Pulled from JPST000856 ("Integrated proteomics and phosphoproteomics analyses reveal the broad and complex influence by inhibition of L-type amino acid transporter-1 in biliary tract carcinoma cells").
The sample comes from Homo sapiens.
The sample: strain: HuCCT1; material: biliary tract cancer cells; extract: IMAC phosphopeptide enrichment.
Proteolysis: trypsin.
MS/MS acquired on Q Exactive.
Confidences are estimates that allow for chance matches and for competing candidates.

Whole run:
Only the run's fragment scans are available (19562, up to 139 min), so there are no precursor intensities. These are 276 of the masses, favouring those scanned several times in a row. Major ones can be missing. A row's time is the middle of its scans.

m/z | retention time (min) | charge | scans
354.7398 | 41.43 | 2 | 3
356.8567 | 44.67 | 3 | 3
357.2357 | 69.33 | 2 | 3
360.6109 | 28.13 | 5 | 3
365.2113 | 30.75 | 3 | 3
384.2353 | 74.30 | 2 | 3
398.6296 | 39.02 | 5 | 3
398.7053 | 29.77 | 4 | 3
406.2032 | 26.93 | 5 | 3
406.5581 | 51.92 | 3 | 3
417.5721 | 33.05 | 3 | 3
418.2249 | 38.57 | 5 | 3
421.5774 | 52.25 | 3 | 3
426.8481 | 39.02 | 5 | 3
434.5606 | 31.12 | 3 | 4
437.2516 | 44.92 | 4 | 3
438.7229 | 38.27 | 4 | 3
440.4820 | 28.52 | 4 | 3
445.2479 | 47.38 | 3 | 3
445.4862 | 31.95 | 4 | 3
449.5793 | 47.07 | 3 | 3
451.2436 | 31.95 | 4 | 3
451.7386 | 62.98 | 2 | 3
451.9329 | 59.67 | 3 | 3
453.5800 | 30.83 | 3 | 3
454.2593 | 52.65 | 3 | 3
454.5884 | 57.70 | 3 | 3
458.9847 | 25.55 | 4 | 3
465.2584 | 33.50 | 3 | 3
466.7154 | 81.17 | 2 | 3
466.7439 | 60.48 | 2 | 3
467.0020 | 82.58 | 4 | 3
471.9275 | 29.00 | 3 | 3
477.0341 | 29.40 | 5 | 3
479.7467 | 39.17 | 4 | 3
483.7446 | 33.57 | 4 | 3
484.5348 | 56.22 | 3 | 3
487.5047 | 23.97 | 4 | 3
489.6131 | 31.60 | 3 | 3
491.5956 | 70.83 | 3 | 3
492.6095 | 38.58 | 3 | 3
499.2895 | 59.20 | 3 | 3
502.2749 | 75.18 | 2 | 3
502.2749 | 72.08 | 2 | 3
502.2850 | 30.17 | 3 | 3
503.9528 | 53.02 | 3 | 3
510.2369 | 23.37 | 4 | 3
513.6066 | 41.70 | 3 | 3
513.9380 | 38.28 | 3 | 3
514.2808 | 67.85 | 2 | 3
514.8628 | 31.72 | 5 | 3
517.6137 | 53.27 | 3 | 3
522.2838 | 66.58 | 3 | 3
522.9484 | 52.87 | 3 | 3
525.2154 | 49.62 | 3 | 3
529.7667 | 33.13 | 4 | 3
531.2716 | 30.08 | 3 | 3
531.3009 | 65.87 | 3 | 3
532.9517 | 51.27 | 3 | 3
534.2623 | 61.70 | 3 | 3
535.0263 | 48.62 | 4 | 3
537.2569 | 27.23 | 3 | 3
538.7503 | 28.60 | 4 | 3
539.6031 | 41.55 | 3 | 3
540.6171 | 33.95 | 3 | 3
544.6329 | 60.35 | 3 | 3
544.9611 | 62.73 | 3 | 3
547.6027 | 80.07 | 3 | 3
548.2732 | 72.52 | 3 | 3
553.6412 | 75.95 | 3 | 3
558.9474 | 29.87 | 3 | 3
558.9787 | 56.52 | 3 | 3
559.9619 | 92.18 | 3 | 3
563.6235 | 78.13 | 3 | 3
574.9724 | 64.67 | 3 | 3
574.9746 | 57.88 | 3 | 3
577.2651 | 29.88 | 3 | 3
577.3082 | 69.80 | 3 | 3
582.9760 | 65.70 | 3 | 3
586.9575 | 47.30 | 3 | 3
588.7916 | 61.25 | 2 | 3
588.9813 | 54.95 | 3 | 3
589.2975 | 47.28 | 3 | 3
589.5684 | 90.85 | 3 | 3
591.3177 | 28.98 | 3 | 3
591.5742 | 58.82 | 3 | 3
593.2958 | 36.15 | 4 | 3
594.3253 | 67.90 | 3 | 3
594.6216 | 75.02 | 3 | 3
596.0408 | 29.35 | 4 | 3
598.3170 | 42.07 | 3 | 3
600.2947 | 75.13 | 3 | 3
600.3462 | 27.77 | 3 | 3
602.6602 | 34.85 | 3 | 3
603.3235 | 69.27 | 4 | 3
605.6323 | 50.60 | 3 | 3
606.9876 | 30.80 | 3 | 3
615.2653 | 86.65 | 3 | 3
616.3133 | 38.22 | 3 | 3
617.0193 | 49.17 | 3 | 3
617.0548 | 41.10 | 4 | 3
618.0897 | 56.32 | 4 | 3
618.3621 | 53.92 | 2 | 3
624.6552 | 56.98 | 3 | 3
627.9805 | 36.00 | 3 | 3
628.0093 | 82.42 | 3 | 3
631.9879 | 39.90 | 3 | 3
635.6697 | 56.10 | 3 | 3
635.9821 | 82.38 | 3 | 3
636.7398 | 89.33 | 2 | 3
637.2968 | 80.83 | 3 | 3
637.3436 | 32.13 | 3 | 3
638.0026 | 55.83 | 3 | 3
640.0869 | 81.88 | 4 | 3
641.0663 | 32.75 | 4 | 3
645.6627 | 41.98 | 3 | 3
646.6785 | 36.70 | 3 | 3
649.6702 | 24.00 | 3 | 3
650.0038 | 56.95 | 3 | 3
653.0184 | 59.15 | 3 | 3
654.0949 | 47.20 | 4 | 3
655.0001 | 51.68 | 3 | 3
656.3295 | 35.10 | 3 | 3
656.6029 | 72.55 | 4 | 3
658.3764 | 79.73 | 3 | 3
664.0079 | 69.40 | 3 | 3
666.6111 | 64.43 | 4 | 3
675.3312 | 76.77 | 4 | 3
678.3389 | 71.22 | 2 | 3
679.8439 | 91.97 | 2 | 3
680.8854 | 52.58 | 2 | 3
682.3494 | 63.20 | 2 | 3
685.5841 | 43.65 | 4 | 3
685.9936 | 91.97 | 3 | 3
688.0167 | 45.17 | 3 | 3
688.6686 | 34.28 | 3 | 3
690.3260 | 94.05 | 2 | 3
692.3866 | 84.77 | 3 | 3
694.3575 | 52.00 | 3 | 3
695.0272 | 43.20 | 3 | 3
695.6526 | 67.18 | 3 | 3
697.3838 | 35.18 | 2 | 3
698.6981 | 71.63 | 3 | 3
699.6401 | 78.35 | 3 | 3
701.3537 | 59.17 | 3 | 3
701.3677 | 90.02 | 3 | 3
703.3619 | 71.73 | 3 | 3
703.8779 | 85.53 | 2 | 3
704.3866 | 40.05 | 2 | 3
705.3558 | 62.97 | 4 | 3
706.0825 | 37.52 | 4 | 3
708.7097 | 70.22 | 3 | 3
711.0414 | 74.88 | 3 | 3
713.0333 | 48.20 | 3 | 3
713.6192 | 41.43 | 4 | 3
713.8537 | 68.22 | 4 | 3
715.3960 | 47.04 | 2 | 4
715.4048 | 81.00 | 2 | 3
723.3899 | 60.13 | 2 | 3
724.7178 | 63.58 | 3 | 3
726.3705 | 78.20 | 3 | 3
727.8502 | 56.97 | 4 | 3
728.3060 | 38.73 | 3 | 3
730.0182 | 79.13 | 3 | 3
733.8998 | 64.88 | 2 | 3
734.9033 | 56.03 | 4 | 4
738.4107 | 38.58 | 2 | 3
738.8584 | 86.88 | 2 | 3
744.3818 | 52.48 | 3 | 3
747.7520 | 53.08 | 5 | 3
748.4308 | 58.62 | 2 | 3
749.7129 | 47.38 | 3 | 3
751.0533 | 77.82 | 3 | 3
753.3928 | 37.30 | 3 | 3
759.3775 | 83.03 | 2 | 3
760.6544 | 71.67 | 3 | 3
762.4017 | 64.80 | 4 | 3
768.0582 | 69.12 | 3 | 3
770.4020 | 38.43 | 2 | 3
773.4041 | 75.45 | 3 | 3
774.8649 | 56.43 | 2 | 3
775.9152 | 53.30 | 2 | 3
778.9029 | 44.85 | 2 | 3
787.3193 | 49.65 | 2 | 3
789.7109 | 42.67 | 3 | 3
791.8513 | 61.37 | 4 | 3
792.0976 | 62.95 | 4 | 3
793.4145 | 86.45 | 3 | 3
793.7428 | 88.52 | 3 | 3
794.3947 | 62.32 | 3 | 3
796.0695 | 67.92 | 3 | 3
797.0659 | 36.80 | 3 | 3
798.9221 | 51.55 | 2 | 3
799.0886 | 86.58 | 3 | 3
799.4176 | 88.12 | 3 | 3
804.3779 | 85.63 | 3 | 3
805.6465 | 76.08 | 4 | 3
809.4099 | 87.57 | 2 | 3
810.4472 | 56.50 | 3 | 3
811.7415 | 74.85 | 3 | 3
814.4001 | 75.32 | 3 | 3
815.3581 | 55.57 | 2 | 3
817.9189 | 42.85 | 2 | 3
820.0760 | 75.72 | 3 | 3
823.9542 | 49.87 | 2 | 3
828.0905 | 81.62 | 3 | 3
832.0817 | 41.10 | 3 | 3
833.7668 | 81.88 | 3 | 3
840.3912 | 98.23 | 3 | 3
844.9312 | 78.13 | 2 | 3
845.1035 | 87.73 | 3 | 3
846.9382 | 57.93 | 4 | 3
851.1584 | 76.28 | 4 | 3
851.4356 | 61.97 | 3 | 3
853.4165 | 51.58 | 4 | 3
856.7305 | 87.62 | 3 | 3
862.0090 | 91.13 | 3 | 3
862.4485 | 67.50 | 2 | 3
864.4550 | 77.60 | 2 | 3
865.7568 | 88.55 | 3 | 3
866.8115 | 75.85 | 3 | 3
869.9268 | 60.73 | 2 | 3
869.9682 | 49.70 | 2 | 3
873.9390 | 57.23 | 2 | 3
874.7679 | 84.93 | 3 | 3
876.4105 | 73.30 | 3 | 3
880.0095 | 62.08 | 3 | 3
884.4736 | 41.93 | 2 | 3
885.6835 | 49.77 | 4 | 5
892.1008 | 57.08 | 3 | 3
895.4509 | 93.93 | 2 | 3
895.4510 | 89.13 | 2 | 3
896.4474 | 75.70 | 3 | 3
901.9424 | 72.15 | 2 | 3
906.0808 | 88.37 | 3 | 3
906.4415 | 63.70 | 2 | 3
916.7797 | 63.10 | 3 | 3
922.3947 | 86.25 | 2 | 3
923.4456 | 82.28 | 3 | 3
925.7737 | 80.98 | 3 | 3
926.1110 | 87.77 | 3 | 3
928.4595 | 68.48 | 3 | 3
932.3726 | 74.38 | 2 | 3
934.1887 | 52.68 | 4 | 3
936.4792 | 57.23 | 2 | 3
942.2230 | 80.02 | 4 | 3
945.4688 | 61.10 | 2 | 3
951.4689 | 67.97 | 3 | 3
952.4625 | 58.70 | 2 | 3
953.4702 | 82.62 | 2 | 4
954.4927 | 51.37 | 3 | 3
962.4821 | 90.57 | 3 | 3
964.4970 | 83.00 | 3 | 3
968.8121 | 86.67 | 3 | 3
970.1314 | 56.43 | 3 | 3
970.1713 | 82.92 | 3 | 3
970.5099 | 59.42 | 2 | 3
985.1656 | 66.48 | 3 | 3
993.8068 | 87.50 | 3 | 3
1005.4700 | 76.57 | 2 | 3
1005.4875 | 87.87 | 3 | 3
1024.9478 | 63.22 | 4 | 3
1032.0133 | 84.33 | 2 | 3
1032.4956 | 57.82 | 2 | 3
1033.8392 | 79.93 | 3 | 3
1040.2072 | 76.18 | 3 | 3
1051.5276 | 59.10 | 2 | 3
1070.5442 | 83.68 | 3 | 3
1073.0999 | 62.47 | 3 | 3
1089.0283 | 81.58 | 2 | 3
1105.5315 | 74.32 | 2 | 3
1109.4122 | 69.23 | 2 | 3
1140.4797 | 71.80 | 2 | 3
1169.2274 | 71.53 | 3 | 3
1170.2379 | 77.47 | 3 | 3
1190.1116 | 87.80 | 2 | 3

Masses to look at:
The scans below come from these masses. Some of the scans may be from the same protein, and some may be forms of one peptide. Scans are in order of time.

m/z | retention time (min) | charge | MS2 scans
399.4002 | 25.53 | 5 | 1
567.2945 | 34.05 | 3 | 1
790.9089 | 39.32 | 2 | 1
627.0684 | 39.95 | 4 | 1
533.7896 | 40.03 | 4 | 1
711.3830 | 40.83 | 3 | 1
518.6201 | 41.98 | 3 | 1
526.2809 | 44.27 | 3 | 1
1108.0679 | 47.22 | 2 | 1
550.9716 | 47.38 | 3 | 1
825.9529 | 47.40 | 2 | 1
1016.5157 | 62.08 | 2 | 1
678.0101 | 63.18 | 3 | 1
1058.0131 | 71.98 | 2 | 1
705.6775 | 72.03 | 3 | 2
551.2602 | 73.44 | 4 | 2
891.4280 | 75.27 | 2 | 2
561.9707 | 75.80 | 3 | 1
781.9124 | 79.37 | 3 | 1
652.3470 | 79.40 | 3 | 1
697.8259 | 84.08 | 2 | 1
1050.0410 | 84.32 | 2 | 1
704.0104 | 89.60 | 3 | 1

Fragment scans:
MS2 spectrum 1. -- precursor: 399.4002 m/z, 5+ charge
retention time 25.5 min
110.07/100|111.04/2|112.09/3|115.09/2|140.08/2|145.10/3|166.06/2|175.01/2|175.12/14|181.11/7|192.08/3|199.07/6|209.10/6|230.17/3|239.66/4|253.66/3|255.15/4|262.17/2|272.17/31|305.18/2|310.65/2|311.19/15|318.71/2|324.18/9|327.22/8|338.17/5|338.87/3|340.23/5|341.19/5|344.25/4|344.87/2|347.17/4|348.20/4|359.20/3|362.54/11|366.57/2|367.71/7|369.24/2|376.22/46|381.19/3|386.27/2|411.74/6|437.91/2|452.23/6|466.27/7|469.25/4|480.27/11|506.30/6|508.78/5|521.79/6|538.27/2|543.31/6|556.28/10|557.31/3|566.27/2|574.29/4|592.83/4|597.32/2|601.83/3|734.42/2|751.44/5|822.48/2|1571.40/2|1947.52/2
Peptide candidates:
  (tmt)-RHLDAHT(ph)AAHSQSPR (prob. 80%)
  (tmt)-RHLDAHTAAHSQS(ph)PR (prob. 15%)
  (tmt)-RHLDAHTAAHS(ph)QSPR (prob. 5%)
The fragments leave the site open.
Source protein: Isoform 8 of SUN domain-containing protein 1 (SUN1, O94901-9)
Fragment assignments for the first candidate: 110.07 = imm. H, 112.09 = imm. R-NH3, 175.12 = y1, 181.11 = AH-CO internal, 209.10 = AH internal, 230.17 = tag ion, 253.66 = b2-NH3++, 255.15 = y2-NH3, 262.17 = b2++, 272.17 = y2, 318.71 = b3++, 341.19 = y3-H2O, 347.17 = y6-H2O++, 359.20 = y3, 367.71 = b4-NH3++, 376.22 = b4++, 386.27 = b1, 411.74 = b5++, 469.25 = y4-H2O, 480.27 = b6++, 506.30 = b2-NH3, 521.79 = b7-H3PO4++, 556.28 = y5-H2O, 557.31 = b8-H3PO4++, 574.29 = y5, 592.83 = b9-H3PO4++, 734.42 = b4-NH3, 751.44 = b4, 822.48 = b5

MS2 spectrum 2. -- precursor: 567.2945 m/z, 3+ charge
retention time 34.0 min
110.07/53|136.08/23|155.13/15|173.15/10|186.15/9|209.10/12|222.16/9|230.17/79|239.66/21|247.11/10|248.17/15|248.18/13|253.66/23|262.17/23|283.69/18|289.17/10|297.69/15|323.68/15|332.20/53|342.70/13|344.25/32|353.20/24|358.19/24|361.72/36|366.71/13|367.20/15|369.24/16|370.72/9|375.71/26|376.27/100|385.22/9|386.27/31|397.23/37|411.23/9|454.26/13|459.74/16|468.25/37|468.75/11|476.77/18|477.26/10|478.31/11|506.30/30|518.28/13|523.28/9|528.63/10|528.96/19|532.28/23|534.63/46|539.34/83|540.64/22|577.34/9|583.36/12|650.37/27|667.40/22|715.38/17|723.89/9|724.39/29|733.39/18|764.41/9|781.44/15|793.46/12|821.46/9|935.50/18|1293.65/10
Peptide candidates:
  (tmt)-RHAS(ph)SANQYK(tmt) (prob. 95%)
Source protein: Actin filament-associated protein 1-like 1 (AFAP1L1, Q8TED9)
Fragment assignments: 110.07 = imm. H, 136.08 = imm. Y, 209.10 = HA internal, 230.17 = tag ion, 253.66 = b2-NH3++, 262.17 = b2++, 289.17 = b3-NH3++, 297.69 = b3++, 332.20 = b4-H3PO4++, 375.71 = b5-H3PO4++, 376.27 = y1, 386.27 = b1, 411.23 = b6-H3PO4++, 468.25 = b7-H3PO4++, 506.30 = b2-NH3, 532.28 = b8-H3PO4++, 534.63 = parent-H3PO4+++, 539.34 = y2, 577.34 = b3-NH3, 650.37 = y3-NH3, 667.40 = y3, 764.41 = y4-NH3, 781.44 = y4, 821.46 = b6-H3PO4, 935.50 = b7-H3PO4

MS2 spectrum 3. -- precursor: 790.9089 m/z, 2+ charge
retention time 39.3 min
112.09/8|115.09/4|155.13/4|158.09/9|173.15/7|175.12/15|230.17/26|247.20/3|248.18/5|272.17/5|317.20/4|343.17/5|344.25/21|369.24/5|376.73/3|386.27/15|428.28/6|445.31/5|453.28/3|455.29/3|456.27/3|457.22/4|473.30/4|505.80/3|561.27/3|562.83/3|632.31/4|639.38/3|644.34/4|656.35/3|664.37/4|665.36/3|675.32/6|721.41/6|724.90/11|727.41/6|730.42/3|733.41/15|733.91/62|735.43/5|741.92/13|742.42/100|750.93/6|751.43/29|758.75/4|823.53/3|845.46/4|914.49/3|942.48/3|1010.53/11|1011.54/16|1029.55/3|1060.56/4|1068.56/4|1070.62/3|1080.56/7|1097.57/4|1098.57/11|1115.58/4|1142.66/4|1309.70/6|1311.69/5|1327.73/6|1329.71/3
Peptide candidates:
  (tmt)-RSPS(ph)IVASNQGR (prob. 98%)
Source protein: Actin filament-associated protein 1-like 1 (AFAP1L1, Q8TED9)
Fragment assignments: 112.09 = imm. R-NH3, 158.09 = y1-NH3, 175.12 = y1, 230.17 = tag ion, 343.17 = y3-NH3, 386.27 = b1, 445.31 = a2, 455.29 = b2-H2O, 456.27 = b2-NH3, 457.22 = y4-NH3, 473.30 = b2, 561.27 = y5, 632.31 = y6, 639.38 = b4-H3PO4, 741.92 = parent-H3PO4++, 1010.53 = y10-H3PO4, 1097.57 = y11-H3PO4

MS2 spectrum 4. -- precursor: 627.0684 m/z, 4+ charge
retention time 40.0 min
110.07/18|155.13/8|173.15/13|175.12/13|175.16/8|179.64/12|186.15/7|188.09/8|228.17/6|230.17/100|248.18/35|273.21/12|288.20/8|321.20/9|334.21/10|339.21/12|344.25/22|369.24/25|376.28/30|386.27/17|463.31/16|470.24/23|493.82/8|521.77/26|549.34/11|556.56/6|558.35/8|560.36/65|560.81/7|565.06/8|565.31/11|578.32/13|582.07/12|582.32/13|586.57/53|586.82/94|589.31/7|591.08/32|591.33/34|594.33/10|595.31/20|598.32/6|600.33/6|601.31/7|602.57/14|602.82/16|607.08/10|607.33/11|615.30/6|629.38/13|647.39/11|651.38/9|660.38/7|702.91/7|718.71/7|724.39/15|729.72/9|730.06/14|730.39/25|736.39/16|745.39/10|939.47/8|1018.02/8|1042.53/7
Peptide candidates: none found

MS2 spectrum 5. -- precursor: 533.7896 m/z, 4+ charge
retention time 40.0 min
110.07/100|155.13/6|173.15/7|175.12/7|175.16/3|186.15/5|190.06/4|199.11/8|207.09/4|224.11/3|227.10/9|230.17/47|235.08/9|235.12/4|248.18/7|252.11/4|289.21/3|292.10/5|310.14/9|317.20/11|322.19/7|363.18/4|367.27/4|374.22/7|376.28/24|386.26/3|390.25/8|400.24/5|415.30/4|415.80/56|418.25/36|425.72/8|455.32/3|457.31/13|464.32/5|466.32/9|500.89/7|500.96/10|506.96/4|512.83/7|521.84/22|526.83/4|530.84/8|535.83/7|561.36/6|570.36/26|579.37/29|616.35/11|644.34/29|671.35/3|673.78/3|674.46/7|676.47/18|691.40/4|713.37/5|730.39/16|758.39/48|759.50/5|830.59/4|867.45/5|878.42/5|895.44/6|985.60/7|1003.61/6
Peptide candidates:
  (tmt)-STPENHPET(ph)PK(tmt)K(tmt) (prob. 99%)
Source protein: Nipped-B-like protein (NIPBL, Q6KC79)
Fragment assignments: 110.07 = imm. H, 199.11 = TP internal, 224.11 = NH-CO internal, 227.10 = PE internal, 230.17 = tag ion, 235.12 = HP internal, 252.11 = NH internal, 289.21 = a1, 317.20 = b1, 367.27 = y2++, 376.28 = y1, 390.25 = a2, 400.24 = b2-H2O, 415.80 = y3++, 418.25 = b2, 455.32 = PK(tmt) internal, 457.31 = y4-H3PO4++, 521.84 = y5-H3PO4++, 570.36 = y6-H3PO4++, 616.35 = a4, 644.34 = b4, 730.39 = a5, 758.39 = b5, 830.59 = y3, 867.45 = a6, 878.42 = b6-NH3, 895.44 = b6

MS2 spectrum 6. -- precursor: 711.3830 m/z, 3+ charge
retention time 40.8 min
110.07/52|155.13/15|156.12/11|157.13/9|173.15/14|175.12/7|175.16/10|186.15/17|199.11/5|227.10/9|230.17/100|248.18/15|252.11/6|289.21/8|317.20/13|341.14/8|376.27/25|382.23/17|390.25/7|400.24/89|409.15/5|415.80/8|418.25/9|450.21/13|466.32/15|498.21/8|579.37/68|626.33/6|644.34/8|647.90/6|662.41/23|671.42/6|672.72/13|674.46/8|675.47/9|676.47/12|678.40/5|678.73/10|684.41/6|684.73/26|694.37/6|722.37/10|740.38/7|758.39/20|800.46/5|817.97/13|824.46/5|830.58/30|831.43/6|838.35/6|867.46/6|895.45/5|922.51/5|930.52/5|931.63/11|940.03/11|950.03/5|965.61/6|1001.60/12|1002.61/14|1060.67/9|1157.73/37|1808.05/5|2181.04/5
The same neutral mass as scan 5, at another charge. A modification may sit on another residue here, which would move the fragments between the two sites. The peaks in common include that scan's b1, y1, y3 and y3++.
Peptide candidates:
  (tmt)-ST(ph)PENHPETPK(tmt)K(tmt) (prob. 99%)
Source protein: Nipped-B-like protein (NIPBL, Q6KC79)
Fragment assignments: 110.07 = imm. H, 199.11 = TP internal, 227.10 = PE internal, 230.17 = tag ion, 252.11 = NH internal, 289.21 = a1, 317.20 = b1, 341.14 = PEN internal, 376.27 = y1, 400.24 = b2-H3PO4, 415.80 = y3++, 466.32 = y4++, 498.21 = b2, 579.37 = y6++, 626.33 = b4-H3PO4, 647.90 = y7++, 678.73 = parent-H3PO4+++, 740.38 = b5-H3PO4, 817.97 = y10++, 830.58 = y3, 838.35 = b5, 931.63 = y4, 1060.67 = y5, 1157.73 = y6

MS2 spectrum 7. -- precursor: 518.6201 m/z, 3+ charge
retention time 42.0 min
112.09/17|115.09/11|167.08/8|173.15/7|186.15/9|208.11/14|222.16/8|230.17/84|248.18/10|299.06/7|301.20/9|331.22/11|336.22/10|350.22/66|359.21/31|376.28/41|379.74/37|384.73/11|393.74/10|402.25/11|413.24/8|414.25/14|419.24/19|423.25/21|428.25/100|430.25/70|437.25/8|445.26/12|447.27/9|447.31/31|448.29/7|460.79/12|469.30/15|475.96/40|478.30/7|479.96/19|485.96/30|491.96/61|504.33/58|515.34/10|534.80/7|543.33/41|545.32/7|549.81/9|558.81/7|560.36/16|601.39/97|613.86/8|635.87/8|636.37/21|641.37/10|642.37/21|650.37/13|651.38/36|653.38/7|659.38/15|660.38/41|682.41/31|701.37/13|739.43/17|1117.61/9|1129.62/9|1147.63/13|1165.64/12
Peptide candidates:
  (tmt)-EAIRSS(ph)PGAK(tmt) (prob. 90%)
  (tmt)-EAIRS(ph)SPGAK(tmt) (prob. 10%)
The fragments leave the site open.
Source protein: Actin filament-associated protein 1-like 1 (AFAP1L1, Q8TED9)
Fragment assignments for the first candidate: 112.09 = imm. R-NH3, 230.17 = tag ion, 301.20 = y4++, 331.22 = a1, 350.22 = b4++, 359.21 = b1, 376.28 = y1, 384.73 = b5-H2O++, 393.74 = b5++, 402.25 = a2, 428.25 = b6-H3PO4++, 430.25 = b2, 447.31 = y2, 485.96 = parent-H3PO4+++, 504.33 = y3, 515.34 = a3, 543.33 = b3, 601.39 = y4, 682.41 = b4-NH3

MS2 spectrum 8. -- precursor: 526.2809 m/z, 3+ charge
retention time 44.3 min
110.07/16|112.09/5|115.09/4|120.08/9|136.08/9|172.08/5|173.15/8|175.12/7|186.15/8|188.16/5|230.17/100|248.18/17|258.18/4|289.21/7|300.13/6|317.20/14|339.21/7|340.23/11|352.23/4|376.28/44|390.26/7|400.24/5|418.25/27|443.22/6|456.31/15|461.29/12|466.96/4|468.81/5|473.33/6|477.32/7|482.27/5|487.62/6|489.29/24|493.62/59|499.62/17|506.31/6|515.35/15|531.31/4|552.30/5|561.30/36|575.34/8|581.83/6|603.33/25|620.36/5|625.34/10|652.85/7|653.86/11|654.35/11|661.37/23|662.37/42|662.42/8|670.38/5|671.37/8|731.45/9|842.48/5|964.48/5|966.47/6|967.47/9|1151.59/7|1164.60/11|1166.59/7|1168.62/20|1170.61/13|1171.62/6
Peptide candidates:
  (tmt)-STANQS(ph)FRK(tmt) (prob. 99%)
Source protein: Rho-associated protein kinase 1 (ROCK1, Q13464)
Fragment assignments: 112.09 = imm. R-NH3, 120.08 = imm. F, 230.17 = tag ion, 258.18 = y2-NH3++, 289.21 = a1, 317.20 = b1, 340.23 = y3++, 376.28 = y1, 390.26 = a2, 400.24 = b2-H2O, 418.25 = b2, 461.29 = a3, 489.29 = b3, 493.62 = parent-H3PO4+++, 515.35 = y2-NH3, 531.31 = y7-H3PO4++, 552.30 = b8-H3PO4++, 575.34 = a4, 581.83 = y8-H3PO4++, 603.33 = b4, 662.42 = y3-NH3

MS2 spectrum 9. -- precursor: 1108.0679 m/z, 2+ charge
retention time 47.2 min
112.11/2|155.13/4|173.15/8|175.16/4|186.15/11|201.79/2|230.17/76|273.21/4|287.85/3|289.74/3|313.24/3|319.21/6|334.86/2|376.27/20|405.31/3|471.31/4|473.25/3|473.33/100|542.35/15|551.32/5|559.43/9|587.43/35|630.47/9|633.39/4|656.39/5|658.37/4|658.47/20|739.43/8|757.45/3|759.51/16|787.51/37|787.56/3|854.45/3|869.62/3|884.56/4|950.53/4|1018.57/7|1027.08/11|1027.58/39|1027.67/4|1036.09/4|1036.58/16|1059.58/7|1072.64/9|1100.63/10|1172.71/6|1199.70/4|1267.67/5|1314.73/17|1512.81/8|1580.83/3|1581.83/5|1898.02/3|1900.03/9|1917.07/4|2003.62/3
Peptide candidates:
  (tmt)-K(tmt)AEPSEVDM(ox)NS(ph)PK(tmt) (prob. 99%)
Source protein: Nucleolar RNA helicase 2 (DDX21, Q9NR30)
Fragment assignments: 230.17 = tag ion, 376.27 = y1, 473.33 = y2, 542.35 = y3-H3PO4, 559.43 = a1, 587.43 = b1, 630.47 = a2, 656.39 = y4-H3PO4, 658.47 = b2, 759.51 = a3, 787.51 = b3, 884.56 = b4, 1072.64 = a6, 1100.63 = b6, 1199.70 = b7, 1314.73 = b8

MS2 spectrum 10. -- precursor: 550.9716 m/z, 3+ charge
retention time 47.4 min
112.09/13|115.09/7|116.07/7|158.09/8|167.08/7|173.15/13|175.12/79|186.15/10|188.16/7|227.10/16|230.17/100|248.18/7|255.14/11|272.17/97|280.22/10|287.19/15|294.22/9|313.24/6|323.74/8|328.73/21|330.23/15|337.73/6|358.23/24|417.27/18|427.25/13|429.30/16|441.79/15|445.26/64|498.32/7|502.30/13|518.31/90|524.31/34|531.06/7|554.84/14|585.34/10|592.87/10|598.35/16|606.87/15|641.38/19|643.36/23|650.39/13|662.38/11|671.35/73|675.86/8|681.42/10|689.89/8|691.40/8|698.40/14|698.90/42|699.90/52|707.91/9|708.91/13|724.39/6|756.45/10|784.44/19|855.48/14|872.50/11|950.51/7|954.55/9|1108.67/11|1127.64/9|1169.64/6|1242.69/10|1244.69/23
Peptide candidates:
  (tmt)-GASPELAK(tmt)S(ph)PR (prob. 99%)
Source protein: Actin filament-associated protein 1-like 1 (AFAP1L1, Q8TED9)
Fragment assignments: 112.09 = imm. R-NH3, 158.09 = y1-NH3, 175.12 = y1, 227.10 = PE internal, 230.17 = tag ion, 255.14 = y2-NH3, 272.17 = y2, 287.19 = b1, 330.23 = a2, 358.23 = b2, 417.27 = a3, 427.25 = b3-H2O, 429.30 = AK(tmt) internal, 441.79 = y6-H3PO4++, 445.26 = b3, 518.31 = parent-H3PO4+++, 554.84 = y8-H3PO4++, 598.35 = b8-NH3++, 606.87 = b8++, 641.38 = b9-H3PO4++, 643.36 = a5, 671.35 = b5, 756.45 = a6, 784.44 = b6, 855.48 = b7, 1108.67 = y8-H3PO4

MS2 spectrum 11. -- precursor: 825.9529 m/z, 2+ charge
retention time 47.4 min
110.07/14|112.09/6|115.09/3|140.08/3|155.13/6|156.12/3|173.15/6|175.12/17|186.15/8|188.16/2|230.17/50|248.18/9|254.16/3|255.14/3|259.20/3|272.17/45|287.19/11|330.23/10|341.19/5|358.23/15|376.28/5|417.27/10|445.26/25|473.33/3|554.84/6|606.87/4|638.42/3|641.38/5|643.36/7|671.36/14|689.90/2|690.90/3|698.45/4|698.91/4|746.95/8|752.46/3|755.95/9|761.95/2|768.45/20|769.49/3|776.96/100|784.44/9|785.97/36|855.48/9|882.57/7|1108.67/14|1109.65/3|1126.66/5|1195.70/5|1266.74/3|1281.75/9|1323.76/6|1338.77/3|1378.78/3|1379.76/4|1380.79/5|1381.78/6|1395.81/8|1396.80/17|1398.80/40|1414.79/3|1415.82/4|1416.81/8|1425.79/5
The same neutral mass as scan 10, at another charge and at about the same time. The peaks in common include scan 10's b2, b3, b5, b6, b7, b8++, y1 and y2.
Peptide candidates:
  (tmt)-GASPELAK(tmt)S(ph)PR (prob. 99%)
Source protein: Actin filament-associated protein 1-like 1 (AFAP1L1, Q8TED9)
Fragment assignments: 112.09 = imm. R-NH3, 175.12 = y1, 230.17 = tag ion, 254.16 = y2-H2O, 255.14 = y2-NH3, 259.20 = a1, 272.17 = y2, 287.19 = b1, 330.23 = a2, 341.19 = y3-H3PO4, 358.23 = b2, 417.27 = a3, 445.26 = b3, 554.84 = y8-H3PO4++, 606.87 = b8++, 641.38 = b9-H3PO4++, 643.36 = a5, 671.36 = b5, 689.90 = b10-H3PO4++, 698.45 = y4-H3PO4, 769.49 = y5-H3PO4, 776.96 = parent-H3PO4++, 784.44 = b6, 855.48 = b7, 882.57 = y6-H3PO4, 1108.67 = y8-H3PO4, 1195.70 = b8-NH3, 1266.74 = y10-H3PO4, 1281.75 = b9-H3PO4

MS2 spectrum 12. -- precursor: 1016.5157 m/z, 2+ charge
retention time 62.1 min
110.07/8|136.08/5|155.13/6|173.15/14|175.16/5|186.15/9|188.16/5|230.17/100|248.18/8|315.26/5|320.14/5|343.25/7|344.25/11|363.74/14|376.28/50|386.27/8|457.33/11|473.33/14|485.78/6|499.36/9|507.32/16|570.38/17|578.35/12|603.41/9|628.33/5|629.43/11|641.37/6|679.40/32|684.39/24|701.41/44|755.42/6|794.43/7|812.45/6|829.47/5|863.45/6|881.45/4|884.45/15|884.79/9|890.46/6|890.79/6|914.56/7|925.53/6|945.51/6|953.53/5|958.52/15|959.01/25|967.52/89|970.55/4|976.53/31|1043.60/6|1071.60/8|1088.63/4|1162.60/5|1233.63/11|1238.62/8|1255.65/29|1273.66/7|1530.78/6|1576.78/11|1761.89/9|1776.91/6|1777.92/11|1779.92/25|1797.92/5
Peptide candidates:
  (tmt)-LRSDAGLES(ph)DTAMK(tmt) (prob. 99%)
Source protein: Nucleolar RNA helicase 2 (DDX21, Q9NR30)
Fragment assignments: 230.17 = tag ion, 315.26 = a1, 343.25 = b1, 376.28 = y1, 499.36 = b2, 507.32 = y2, 578.35 = y3, 628.33 = b10-H3PO4++, 679.40 = y4, 684.39 = b4-NH3, 701.41 = b4, 755.42 = b5-NH3, 794.43 = y5, 812.45 = b6-NH3, 829.47 = b6, 863.45 = y6-H3PO4, 925.53 = b7-NH3, 967.52 = parent-H3PO4++, 1043.60 = a8, 1071.60 = b8, 1162.60 = y9-H3PO4, 1233.63 = y10-H3PO4, 1255.65 = b10-H3PO4

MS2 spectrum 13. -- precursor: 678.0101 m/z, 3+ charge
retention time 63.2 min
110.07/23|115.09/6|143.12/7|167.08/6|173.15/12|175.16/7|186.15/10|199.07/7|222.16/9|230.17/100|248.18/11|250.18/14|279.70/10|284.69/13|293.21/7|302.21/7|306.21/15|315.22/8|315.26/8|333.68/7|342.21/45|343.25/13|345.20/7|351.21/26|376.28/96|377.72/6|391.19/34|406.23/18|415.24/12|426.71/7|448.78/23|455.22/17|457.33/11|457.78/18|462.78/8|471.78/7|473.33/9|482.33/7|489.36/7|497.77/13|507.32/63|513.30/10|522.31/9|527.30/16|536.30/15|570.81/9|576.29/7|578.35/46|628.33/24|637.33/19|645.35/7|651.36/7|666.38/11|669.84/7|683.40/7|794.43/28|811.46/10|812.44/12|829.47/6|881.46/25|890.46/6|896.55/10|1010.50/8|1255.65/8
Same neutral mass as scan 12, at another charge. A modification may sit on another residue here, which would move the fragments between the two sites. Shared peaks include that scan's b1, y1, y2, y3 and y5.
Peptide candidates:
  (tmt)-LRS(ph)DAGLESDTAMK(tmt) (prob. 99%)
Source protein: Nucleolar RNA helicase 2 (DDX21, Q9NR30)
Fragment assignments: 230.17 = tag ion, 250.18 = b2++, 284.69 = b3-H3PO4++, 315.26 = a1, 333.68 = b3++, 342.21 = b4-H3PO4++, 343.25 = b1, 376.28 = y1, 377.72 = b5-H3PO4++, 391.19 = b4++, 406.23 = b6-H3PO4++, 426.71 = b5++, 455.22 = b6++, 462.78 = b7-H3PO4++, 482.33 = b2-NH3, 507.32 = y2, 527.30 = b8-H3PO4++, 570.81 = b9-H3PO4++, 576.29 = b8++, 578.35 = y3, 628.33 = b10-H3PO4++, 645.35 = parent-H3PO4+++, 683.40 = b4-H3PO4, 794.43 = y5, 811.46 = b6-H3PO4, 881.46 = y6, 1010.50 = y7, 1255.65 = b10-H3PO4

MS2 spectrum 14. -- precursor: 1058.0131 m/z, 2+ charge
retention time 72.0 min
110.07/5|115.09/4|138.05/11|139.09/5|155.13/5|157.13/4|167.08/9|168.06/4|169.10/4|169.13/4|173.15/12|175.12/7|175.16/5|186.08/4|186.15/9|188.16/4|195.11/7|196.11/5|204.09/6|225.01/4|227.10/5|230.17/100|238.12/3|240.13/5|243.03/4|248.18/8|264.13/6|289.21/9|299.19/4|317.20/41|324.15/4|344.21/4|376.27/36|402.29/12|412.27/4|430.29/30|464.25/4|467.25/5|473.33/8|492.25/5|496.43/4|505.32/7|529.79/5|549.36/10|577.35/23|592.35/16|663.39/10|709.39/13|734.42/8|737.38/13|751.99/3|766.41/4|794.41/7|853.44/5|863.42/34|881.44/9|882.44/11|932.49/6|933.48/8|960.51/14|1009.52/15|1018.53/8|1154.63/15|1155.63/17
Peptide candidates:
  (tmt)-SLFC(cam)GS(ph)PPPEAASEK(tmt) (prob. 99%)
Source protein: Chloride channel protein 2 (CLCN2, P51788)
Fragment assignments: 195.11 = PP internal, 227.10 = PE internal, 230.17 = tag ion, 289.21 = a1, 317.20 = b1, 324.15 = PPE internal, 376.27 = y1, 402.29 = a2, 412.27 = b2-H2O, 430.29 = b2, 492.25 = PPPEA internal, 505.32 = y2, 549.36 = a3, 577.35 = b3, 592.35 = y3, 663.39 = y4, 709.39 = a4, 734.42 = y5, 737.38 = b4, 766.41 = a5, 794.41 = b5, 863.42 = b6-H3PO4, 960.51 = y7, 1154.63 = y9, 1155.63 = y9 iso1

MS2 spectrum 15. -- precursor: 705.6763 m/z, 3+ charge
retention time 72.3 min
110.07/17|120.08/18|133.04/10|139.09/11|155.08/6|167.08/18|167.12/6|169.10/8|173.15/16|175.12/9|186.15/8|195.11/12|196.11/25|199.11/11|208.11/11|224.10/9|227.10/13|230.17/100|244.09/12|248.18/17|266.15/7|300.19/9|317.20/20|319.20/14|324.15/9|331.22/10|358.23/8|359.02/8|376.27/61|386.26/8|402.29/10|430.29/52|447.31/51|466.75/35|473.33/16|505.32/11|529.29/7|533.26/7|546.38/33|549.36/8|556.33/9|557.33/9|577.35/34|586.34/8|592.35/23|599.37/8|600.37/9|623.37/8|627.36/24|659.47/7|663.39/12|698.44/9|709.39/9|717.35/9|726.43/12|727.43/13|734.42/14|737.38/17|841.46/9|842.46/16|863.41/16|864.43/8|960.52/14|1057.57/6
The same neutral mass as scan 14, at another charge and at about the same time. Shared peaks include scan 14's b3, b4, y1, y2, y3, y4, y5 and y7.
Peptide candidates:
  (tmt)-SLFC(cam)GS(ph)PPPEAASEK(tmt) (prob. 99%)
Source protein: Chloride channel protein 2 (CLCN2, P51788)
Fragment assignments: 120.08 = imm. F, 133.04 = imm. C(cam), 230.17 = tag ion, 317.20 = b1, 324.15 = PPE internal, 376.27 = y1, 402.29 = a2, 430.29 = b2, 505.32 = y2, 529.29 = y8++, 549.36 = a3, 577.35 = b3, 592.35 = y3, 663.39 = y4, 709.39 = a4, 734.42 = y5, 737.38 = b4, 960.52 = y7, 1057.57 = y8

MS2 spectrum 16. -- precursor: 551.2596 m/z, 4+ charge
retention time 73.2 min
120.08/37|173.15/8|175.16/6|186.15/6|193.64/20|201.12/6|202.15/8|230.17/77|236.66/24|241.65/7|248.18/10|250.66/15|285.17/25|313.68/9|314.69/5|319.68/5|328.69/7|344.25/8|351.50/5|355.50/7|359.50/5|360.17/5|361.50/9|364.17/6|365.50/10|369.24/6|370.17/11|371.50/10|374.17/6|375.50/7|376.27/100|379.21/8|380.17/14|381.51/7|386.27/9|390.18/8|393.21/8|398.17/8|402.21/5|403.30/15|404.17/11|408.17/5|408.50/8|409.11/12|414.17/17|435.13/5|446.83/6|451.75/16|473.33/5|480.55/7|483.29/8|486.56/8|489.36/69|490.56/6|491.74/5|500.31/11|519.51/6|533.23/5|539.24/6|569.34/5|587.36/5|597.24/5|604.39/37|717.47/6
Peptide candidates:
  (tmt)-RNWRPY(ph)C(cam)GM(ox)LS(ph)K(tmt) (prob. 90%)
Source protein: Exosome complex exonuclease RRP44 (DIS3, Q9Y2L1)
Fragment assignments: 193.64 = b1++, 230.17 = tag ion, 250.66 = b2++, 376.27 = y1, 386.27 = b1, 483.29 = b2-NH3, 500.31 = b2

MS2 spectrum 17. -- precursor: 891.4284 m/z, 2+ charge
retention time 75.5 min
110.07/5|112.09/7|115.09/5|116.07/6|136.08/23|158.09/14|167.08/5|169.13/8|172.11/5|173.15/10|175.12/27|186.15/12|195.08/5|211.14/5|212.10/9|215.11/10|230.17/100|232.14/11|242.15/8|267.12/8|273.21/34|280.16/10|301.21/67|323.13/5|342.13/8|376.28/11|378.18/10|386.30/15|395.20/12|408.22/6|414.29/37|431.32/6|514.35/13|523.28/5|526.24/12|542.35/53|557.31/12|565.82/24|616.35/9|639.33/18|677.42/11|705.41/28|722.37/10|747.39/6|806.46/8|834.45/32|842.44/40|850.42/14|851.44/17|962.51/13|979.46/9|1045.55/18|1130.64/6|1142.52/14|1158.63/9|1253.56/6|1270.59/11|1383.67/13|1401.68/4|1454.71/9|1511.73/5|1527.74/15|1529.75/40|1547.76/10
Peptide candidates:
  (tmt)-ALQYEQT(ph)LMYGR (prob. 99%)
Source protein: Chloride channel protein 2 (CLCN2, P51788)
Fragment assignments: 112.09 = imm. R-NH3, 136.08 = imm. Y, 158.09 = y1-NH3, 175.12 = y1, 215.11 = y2-NH3, 230.17 = tag ion, 232.14 = y2, 242.15 = LQ internal, 273.21 = a1, 301.21 = b1, 378.18 = y3-NH3, 386.30 = a2, 395.20 = y3, 414.29 = b2, 514.35 = a3, 526.24 = y4, 542.35 = b3, 639.33 = y5, 677.42 = a4, 705.41 = b4, 722.37 = y6-H3PO4, 806.46 = a5, 834.45 = b5, 842.44 = parent-H3PO4++, 850.42 = y7-H3PO4, 962.51 = b6, 979.46 = y8-H3PO4, 1045.55 = b7-H3PO4, 1142.52 = y9-H3PO4, 1158.63 = b8-H3PO4, 1270.59 = y10-H3PO4, 1383.67 = y11-H3PO4

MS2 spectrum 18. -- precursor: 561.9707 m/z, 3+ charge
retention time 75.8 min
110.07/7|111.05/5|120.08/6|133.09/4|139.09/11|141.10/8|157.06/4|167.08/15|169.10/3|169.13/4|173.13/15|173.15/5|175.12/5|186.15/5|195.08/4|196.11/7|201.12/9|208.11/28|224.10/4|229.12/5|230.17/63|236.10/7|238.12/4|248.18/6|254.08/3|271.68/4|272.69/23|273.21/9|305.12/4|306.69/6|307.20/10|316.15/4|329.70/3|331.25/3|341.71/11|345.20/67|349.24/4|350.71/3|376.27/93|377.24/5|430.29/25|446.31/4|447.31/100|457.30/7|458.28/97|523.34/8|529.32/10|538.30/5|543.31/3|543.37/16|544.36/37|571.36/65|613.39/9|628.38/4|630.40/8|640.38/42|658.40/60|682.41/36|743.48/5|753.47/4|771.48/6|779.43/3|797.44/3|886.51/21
Peptide candidates:
  (tmt)-DLISLDSS(ph)PAK(tmt) (prob. 95%)
Source protein: Transcription factor SOX-13 (SOX13, Q9UN79)
Fragment assignments: 141.10 = PA-CO internal, 169.10 = PA internal, 173.13 = IS-CO internal, 201.12 = IS internal, 229.12 = LD internal, 230.17 = tag ion, 272.69 = y3++, 307.20 = y4-H3PO4++, 316.15 = SLD internal, 345.20 = b1, 350.71 = y5-H3PO4++, 376.27 = y1, 430.29 = a2, 447.31 = y2, 458.28 = b2, 543.37 = a3, 544.36 = y3, 571.36 = b3, 613.39 = y4-H3PO4, 630.40 = a4, 640.38 = b4-H2O, 658.40 = b4, 743.48 = a5, 753.47 = b5-H2O, 771.48 = b5, 886.51 = b6

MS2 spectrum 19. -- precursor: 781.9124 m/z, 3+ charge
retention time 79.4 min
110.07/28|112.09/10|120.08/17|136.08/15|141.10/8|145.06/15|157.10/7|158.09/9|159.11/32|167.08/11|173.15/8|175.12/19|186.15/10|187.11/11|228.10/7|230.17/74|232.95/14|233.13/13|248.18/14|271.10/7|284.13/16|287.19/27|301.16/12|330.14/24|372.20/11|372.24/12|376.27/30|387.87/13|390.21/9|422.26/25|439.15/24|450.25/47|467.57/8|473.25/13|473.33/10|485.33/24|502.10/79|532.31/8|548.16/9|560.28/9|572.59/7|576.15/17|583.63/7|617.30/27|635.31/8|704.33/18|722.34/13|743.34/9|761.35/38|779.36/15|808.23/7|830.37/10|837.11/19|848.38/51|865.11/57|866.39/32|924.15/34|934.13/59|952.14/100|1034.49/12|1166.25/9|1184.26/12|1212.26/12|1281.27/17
Peptide candidates: no reliable match

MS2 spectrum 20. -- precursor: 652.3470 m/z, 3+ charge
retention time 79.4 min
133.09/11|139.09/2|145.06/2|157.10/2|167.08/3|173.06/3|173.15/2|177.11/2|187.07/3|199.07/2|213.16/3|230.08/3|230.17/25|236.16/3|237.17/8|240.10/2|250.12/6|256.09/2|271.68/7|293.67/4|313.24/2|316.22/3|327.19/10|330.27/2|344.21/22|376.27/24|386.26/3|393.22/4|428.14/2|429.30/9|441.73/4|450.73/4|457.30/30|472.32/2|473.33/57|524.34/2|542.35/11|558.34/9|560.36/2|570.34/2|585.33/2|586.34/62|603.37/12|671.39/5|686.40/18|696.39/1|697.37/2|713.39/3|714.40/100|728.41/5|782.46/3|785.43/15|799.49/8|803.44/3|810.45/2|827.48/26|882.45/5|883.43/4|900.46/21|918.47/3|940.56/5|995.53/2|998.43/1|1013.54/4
Peptide candidates:
  (tmt)-NLTLQLEQES(ph)NK(tmt) (prob. 90%)
Source protein: Rho-associated protein kinase 1 (ROCK1, Q13464)
Fragment assignments: 230.17 = tag ion, 316.22 = a1, 344.21 = b1, 376.27 = y1, 429.30 = a2, 457.30 = b2, 558.34 = b3, 782.46 = b5-NH3, 799.49 = b5

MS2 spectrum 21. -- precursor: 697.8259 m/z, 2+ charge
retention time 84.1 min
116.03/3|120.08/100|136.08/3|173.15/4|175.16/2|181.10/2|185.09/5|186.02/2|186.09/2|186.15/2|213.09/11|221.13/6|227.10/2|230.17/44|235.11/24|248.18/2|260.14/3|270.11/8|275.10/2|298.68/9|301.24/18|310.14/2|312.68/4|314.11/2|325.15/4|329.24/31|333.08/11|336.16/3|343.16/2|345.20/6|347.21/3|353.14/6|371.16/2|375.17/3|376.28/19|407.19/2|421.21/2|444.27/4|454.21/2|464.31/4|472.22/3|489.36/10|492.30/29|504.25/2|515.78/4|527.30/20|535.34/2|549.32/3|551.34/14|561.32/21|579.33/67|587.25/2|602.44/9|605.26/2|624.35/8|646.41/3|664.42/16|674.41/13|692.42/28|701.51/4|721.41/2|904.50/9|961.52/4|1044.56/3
Peptide candidates:
  (tmt)-VYSLPDGTFS(ph) (prob. 98%)
Source protein: Eukaryotic translation initiation factor 3 subunit D (EIF3D, O15371)
Fragment assignments: 120.08 = imm. F, 136.08 = imm. Y, 185.09 = PD-CO internal, 186.02 = y1, 213.09 = PD internal, 230.17 = tag ion, 235.11 = y2-H3PO4, 270.11 = PDG internal, 301.24 = a1, 329.24 = b1, 333.08 = y2, 336.16 = y3-H3PO4, 371.16 = PDGT internal, 464.31 = a2, 492.30 = b2, 551.34 = a3, 561.32 = b3-H2O, 579.33 = b3, 605.26 = y6-H3PO4, 664.42 = a4, 674.41 = b4-H2O, 692.42 = b4, 904.50 = b6, 961.52 = b7, 1044.56 = b8-H2O

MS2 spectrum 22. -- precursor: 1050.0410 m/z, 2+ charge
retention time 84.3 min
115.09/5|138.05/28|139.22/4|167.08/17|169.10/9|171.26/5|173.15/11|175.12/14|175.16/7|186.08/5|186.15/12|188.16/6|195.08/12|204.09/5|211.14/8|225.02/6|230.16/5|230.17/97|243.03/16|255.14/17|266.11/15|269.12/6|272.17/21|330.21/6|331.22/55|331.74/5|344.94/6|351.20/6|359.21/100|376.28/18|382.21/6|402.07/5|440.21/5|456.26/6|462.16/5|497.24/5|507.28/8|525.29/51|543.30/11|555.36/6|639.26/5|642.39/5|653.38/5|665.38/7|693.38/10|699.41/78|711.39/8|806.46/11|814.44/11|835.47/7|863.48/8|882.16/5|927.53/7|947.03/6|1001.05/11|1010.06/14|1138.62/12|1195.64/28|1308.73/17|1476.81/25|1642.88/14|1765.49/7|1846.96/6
Peptide candidates:
  (tmt)-EPS(ph)PALGPNLDGSGLLPR (prob. 99%)
Source protein: E3 ubiquitin-protein ligase TRIM56 (TRIM56, Q9BRZ2)
Fragment assignments: 169.10 = PA internal, 175.12 = y1, 211.14 = LP internal, 230.17 = tag ion, 255.14 = y2-NH3, 269.12 = GPN internal, 272.17 = y2, 331.22 = a1, 359.21 = b1, 382.21 = LGPN internal, 440.21 = PNLD internal, 456.26 = b2, 497.24 = PNLDG internal, 525.29 = b3-H3PO4, 555.36 = y5, 642.39 = y6, 693.38 = b5-H3PO4, 699.41 = y7, 806.46 = b6-H3PO4, 814.44 = y8, 863.48 = b7-H3PO4, 927.53 = y9, 1001.05 = parent-H3PO4++, 1138.62 = y11, 1195.64 = y12, 1308.73 = y13, 1476.81 = y15, 1642.88 = y17-H3PO4

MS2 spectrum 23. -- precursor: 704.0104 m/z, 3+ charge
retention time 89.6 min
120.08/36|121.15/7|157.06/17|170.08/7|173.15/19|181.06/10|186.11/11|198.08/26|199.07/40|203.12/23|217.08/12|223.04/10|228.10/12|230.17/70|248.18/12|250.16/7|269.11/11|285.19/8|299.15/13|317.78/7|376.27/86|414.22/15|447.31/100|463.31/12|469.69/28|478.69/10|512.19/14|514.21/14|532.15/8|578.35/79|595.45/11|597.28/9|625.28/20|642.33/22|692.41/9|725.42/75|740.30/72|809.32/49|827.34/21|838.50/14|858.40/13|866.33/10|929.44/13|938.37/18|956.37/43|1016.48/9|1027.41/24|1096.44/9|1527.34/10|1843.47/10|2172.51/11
Peptide candidates:
  (tmt)-S(ph)DIDSEASSALFMAK(tmt) (prob. 99%)
Source protein: General transcription factor IIF subunit 1 (GTF2F1, P35269)
Fragment assignments: 120.08 = imm. F, 199.07 = SE-H2O internal, 217.08 = SE internal, 230.17 = tag ion, 376.27 = y1, 414.22 = b2-H3PO4, 447.31 = y2, 512.19 = b2, 578.35 = y3, 597.28 = a3, 625.28 = b3, 642.33 = b4-H3PO4, 725.42 = y4, 740.30 = b4, 809.32 = b5-H2O, 827.34 = b5, 838.50 = y5, 858.40 = b6-H3PO4, 929.44 = b7-H3PO4, 938.37 = b6-H2O, 956.37 = b6, 1027.41 = b7, 1096.44 = b8-H2O

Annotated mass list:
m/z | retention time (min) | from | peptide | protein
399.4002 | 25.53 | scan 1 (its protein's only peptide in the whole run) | (tmt)-RHLDAHT(ph)AAHSQSPR (site uncertain) | SUN1 (rests on one peptide)
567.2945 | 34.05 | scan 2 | (tmt)-RHAS(ph)SANQYK(tmt) | AFAP1L1
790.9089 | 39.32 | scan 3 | (tmt)-RSPS(ph)IVASNQGR | AFAP1L1
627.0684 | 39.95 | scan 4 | unknown | -
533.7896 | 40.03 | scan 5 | (tmt)-STPENHPET(ph)PK(tmt)K(tmt) | NIPBL
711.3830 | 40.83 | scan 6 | (tmt)-ST(ph)PENHPETPK(tmt)K(tmt) | NIPBL
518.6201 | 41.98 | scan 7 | (tmt)-EAIRSS(ph)PGAK(tmt) (site uncertain) | AFAP1L1
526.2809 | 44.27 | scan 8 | (tmt)-STANQS(ph)FRK(tmt) | ROCK1
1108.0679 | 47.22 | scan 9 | (tmt)-K(tmt)AEPSEVDM(ox)NS(ph)PK(tmt) | DDX21
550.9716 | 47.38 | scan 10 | (tmt)-GASPELAK(tmt)S(ph)PR | AFAP1L1
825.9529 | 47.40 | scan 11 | (tmt)-GASPELAK(tmt)S(ph)PR | AFAP1L1
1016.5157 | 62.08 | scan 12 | (tmt)-LRSDAGLES(ph)DTAMK(tmt) | DDX21
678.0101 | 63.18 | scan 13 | (tmt)-LRS(ph)DAGLESDTAMK(tmt) | DDX21
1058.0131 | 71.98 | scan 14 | (tmt)-SLFC(cam)GS(ph)PPPEAASEK(tmt) | CLCN2
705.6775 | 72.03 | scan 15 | (tmt)-SLFC(cam)GS(ph)PPPEAASEK(tmt) | CLCN2
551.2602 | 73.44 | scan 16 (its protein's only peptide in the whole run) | (tmt)-RNWRPY(ph)C(cam)GM(ox)LS(ph)K(tmt) | DIS3 (rests on one peptide)
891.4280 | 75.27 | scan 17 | (tmt)-ALQYEQT(ph)LMYGR | CLCN2
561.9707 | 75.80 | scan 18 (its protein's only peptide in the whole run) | (tmt)-DLISLDSS(ph)PAK(tmt) | SOX13 (rests on one peptide)
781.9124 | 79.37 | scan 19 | unknown | -
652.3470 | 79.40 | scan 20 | (tmt)-NLTLQLEQES(ph)NK(tmt) | ROCK1
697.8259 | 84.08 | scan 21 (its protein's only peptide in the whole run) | (tmt)-VYSLPDGTFS(ph) | EIF3D (rests on one peptide)
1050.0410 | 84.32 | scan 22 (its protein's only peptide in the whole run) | (tmt)-EPS(ph)PALGPNLDGSGLLPR | TRIM56 (rests on one peptide)
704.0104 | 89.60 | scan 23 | (tmt)-S(ph)DIDSEASSALFMAK(tmt) | GTF2F1

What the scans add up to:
- Scans 2, 3, 7, 10 and 11: 4 peptides of Actin filament-associated protein 1-like 1 (AFAP1L1, Q8TED9). These scans cover residues 96-106, 600-609, 652-661 and 744-755 of its 768 residues.
- Scans 8 and 20: 2 peptides of Rho-associated protein kinase 1 (ROCK1, Q13464). These scans cover residues 771-782 and 1336-1344 of its 1354 residues.
- Scans 9, 12 and 13: 2 peptides of Nucleolar RNA helicase 2 (DDX21, Q9NR30). These scans cover residues 5-18 and 61-73 of its 783 residues.
- Scans 14, 15 and 17: 2 peptides of Chloride channel protein 2 (CLCN2, P51788). These scans cover residues 14-25 and 726-740 of its 898 residues.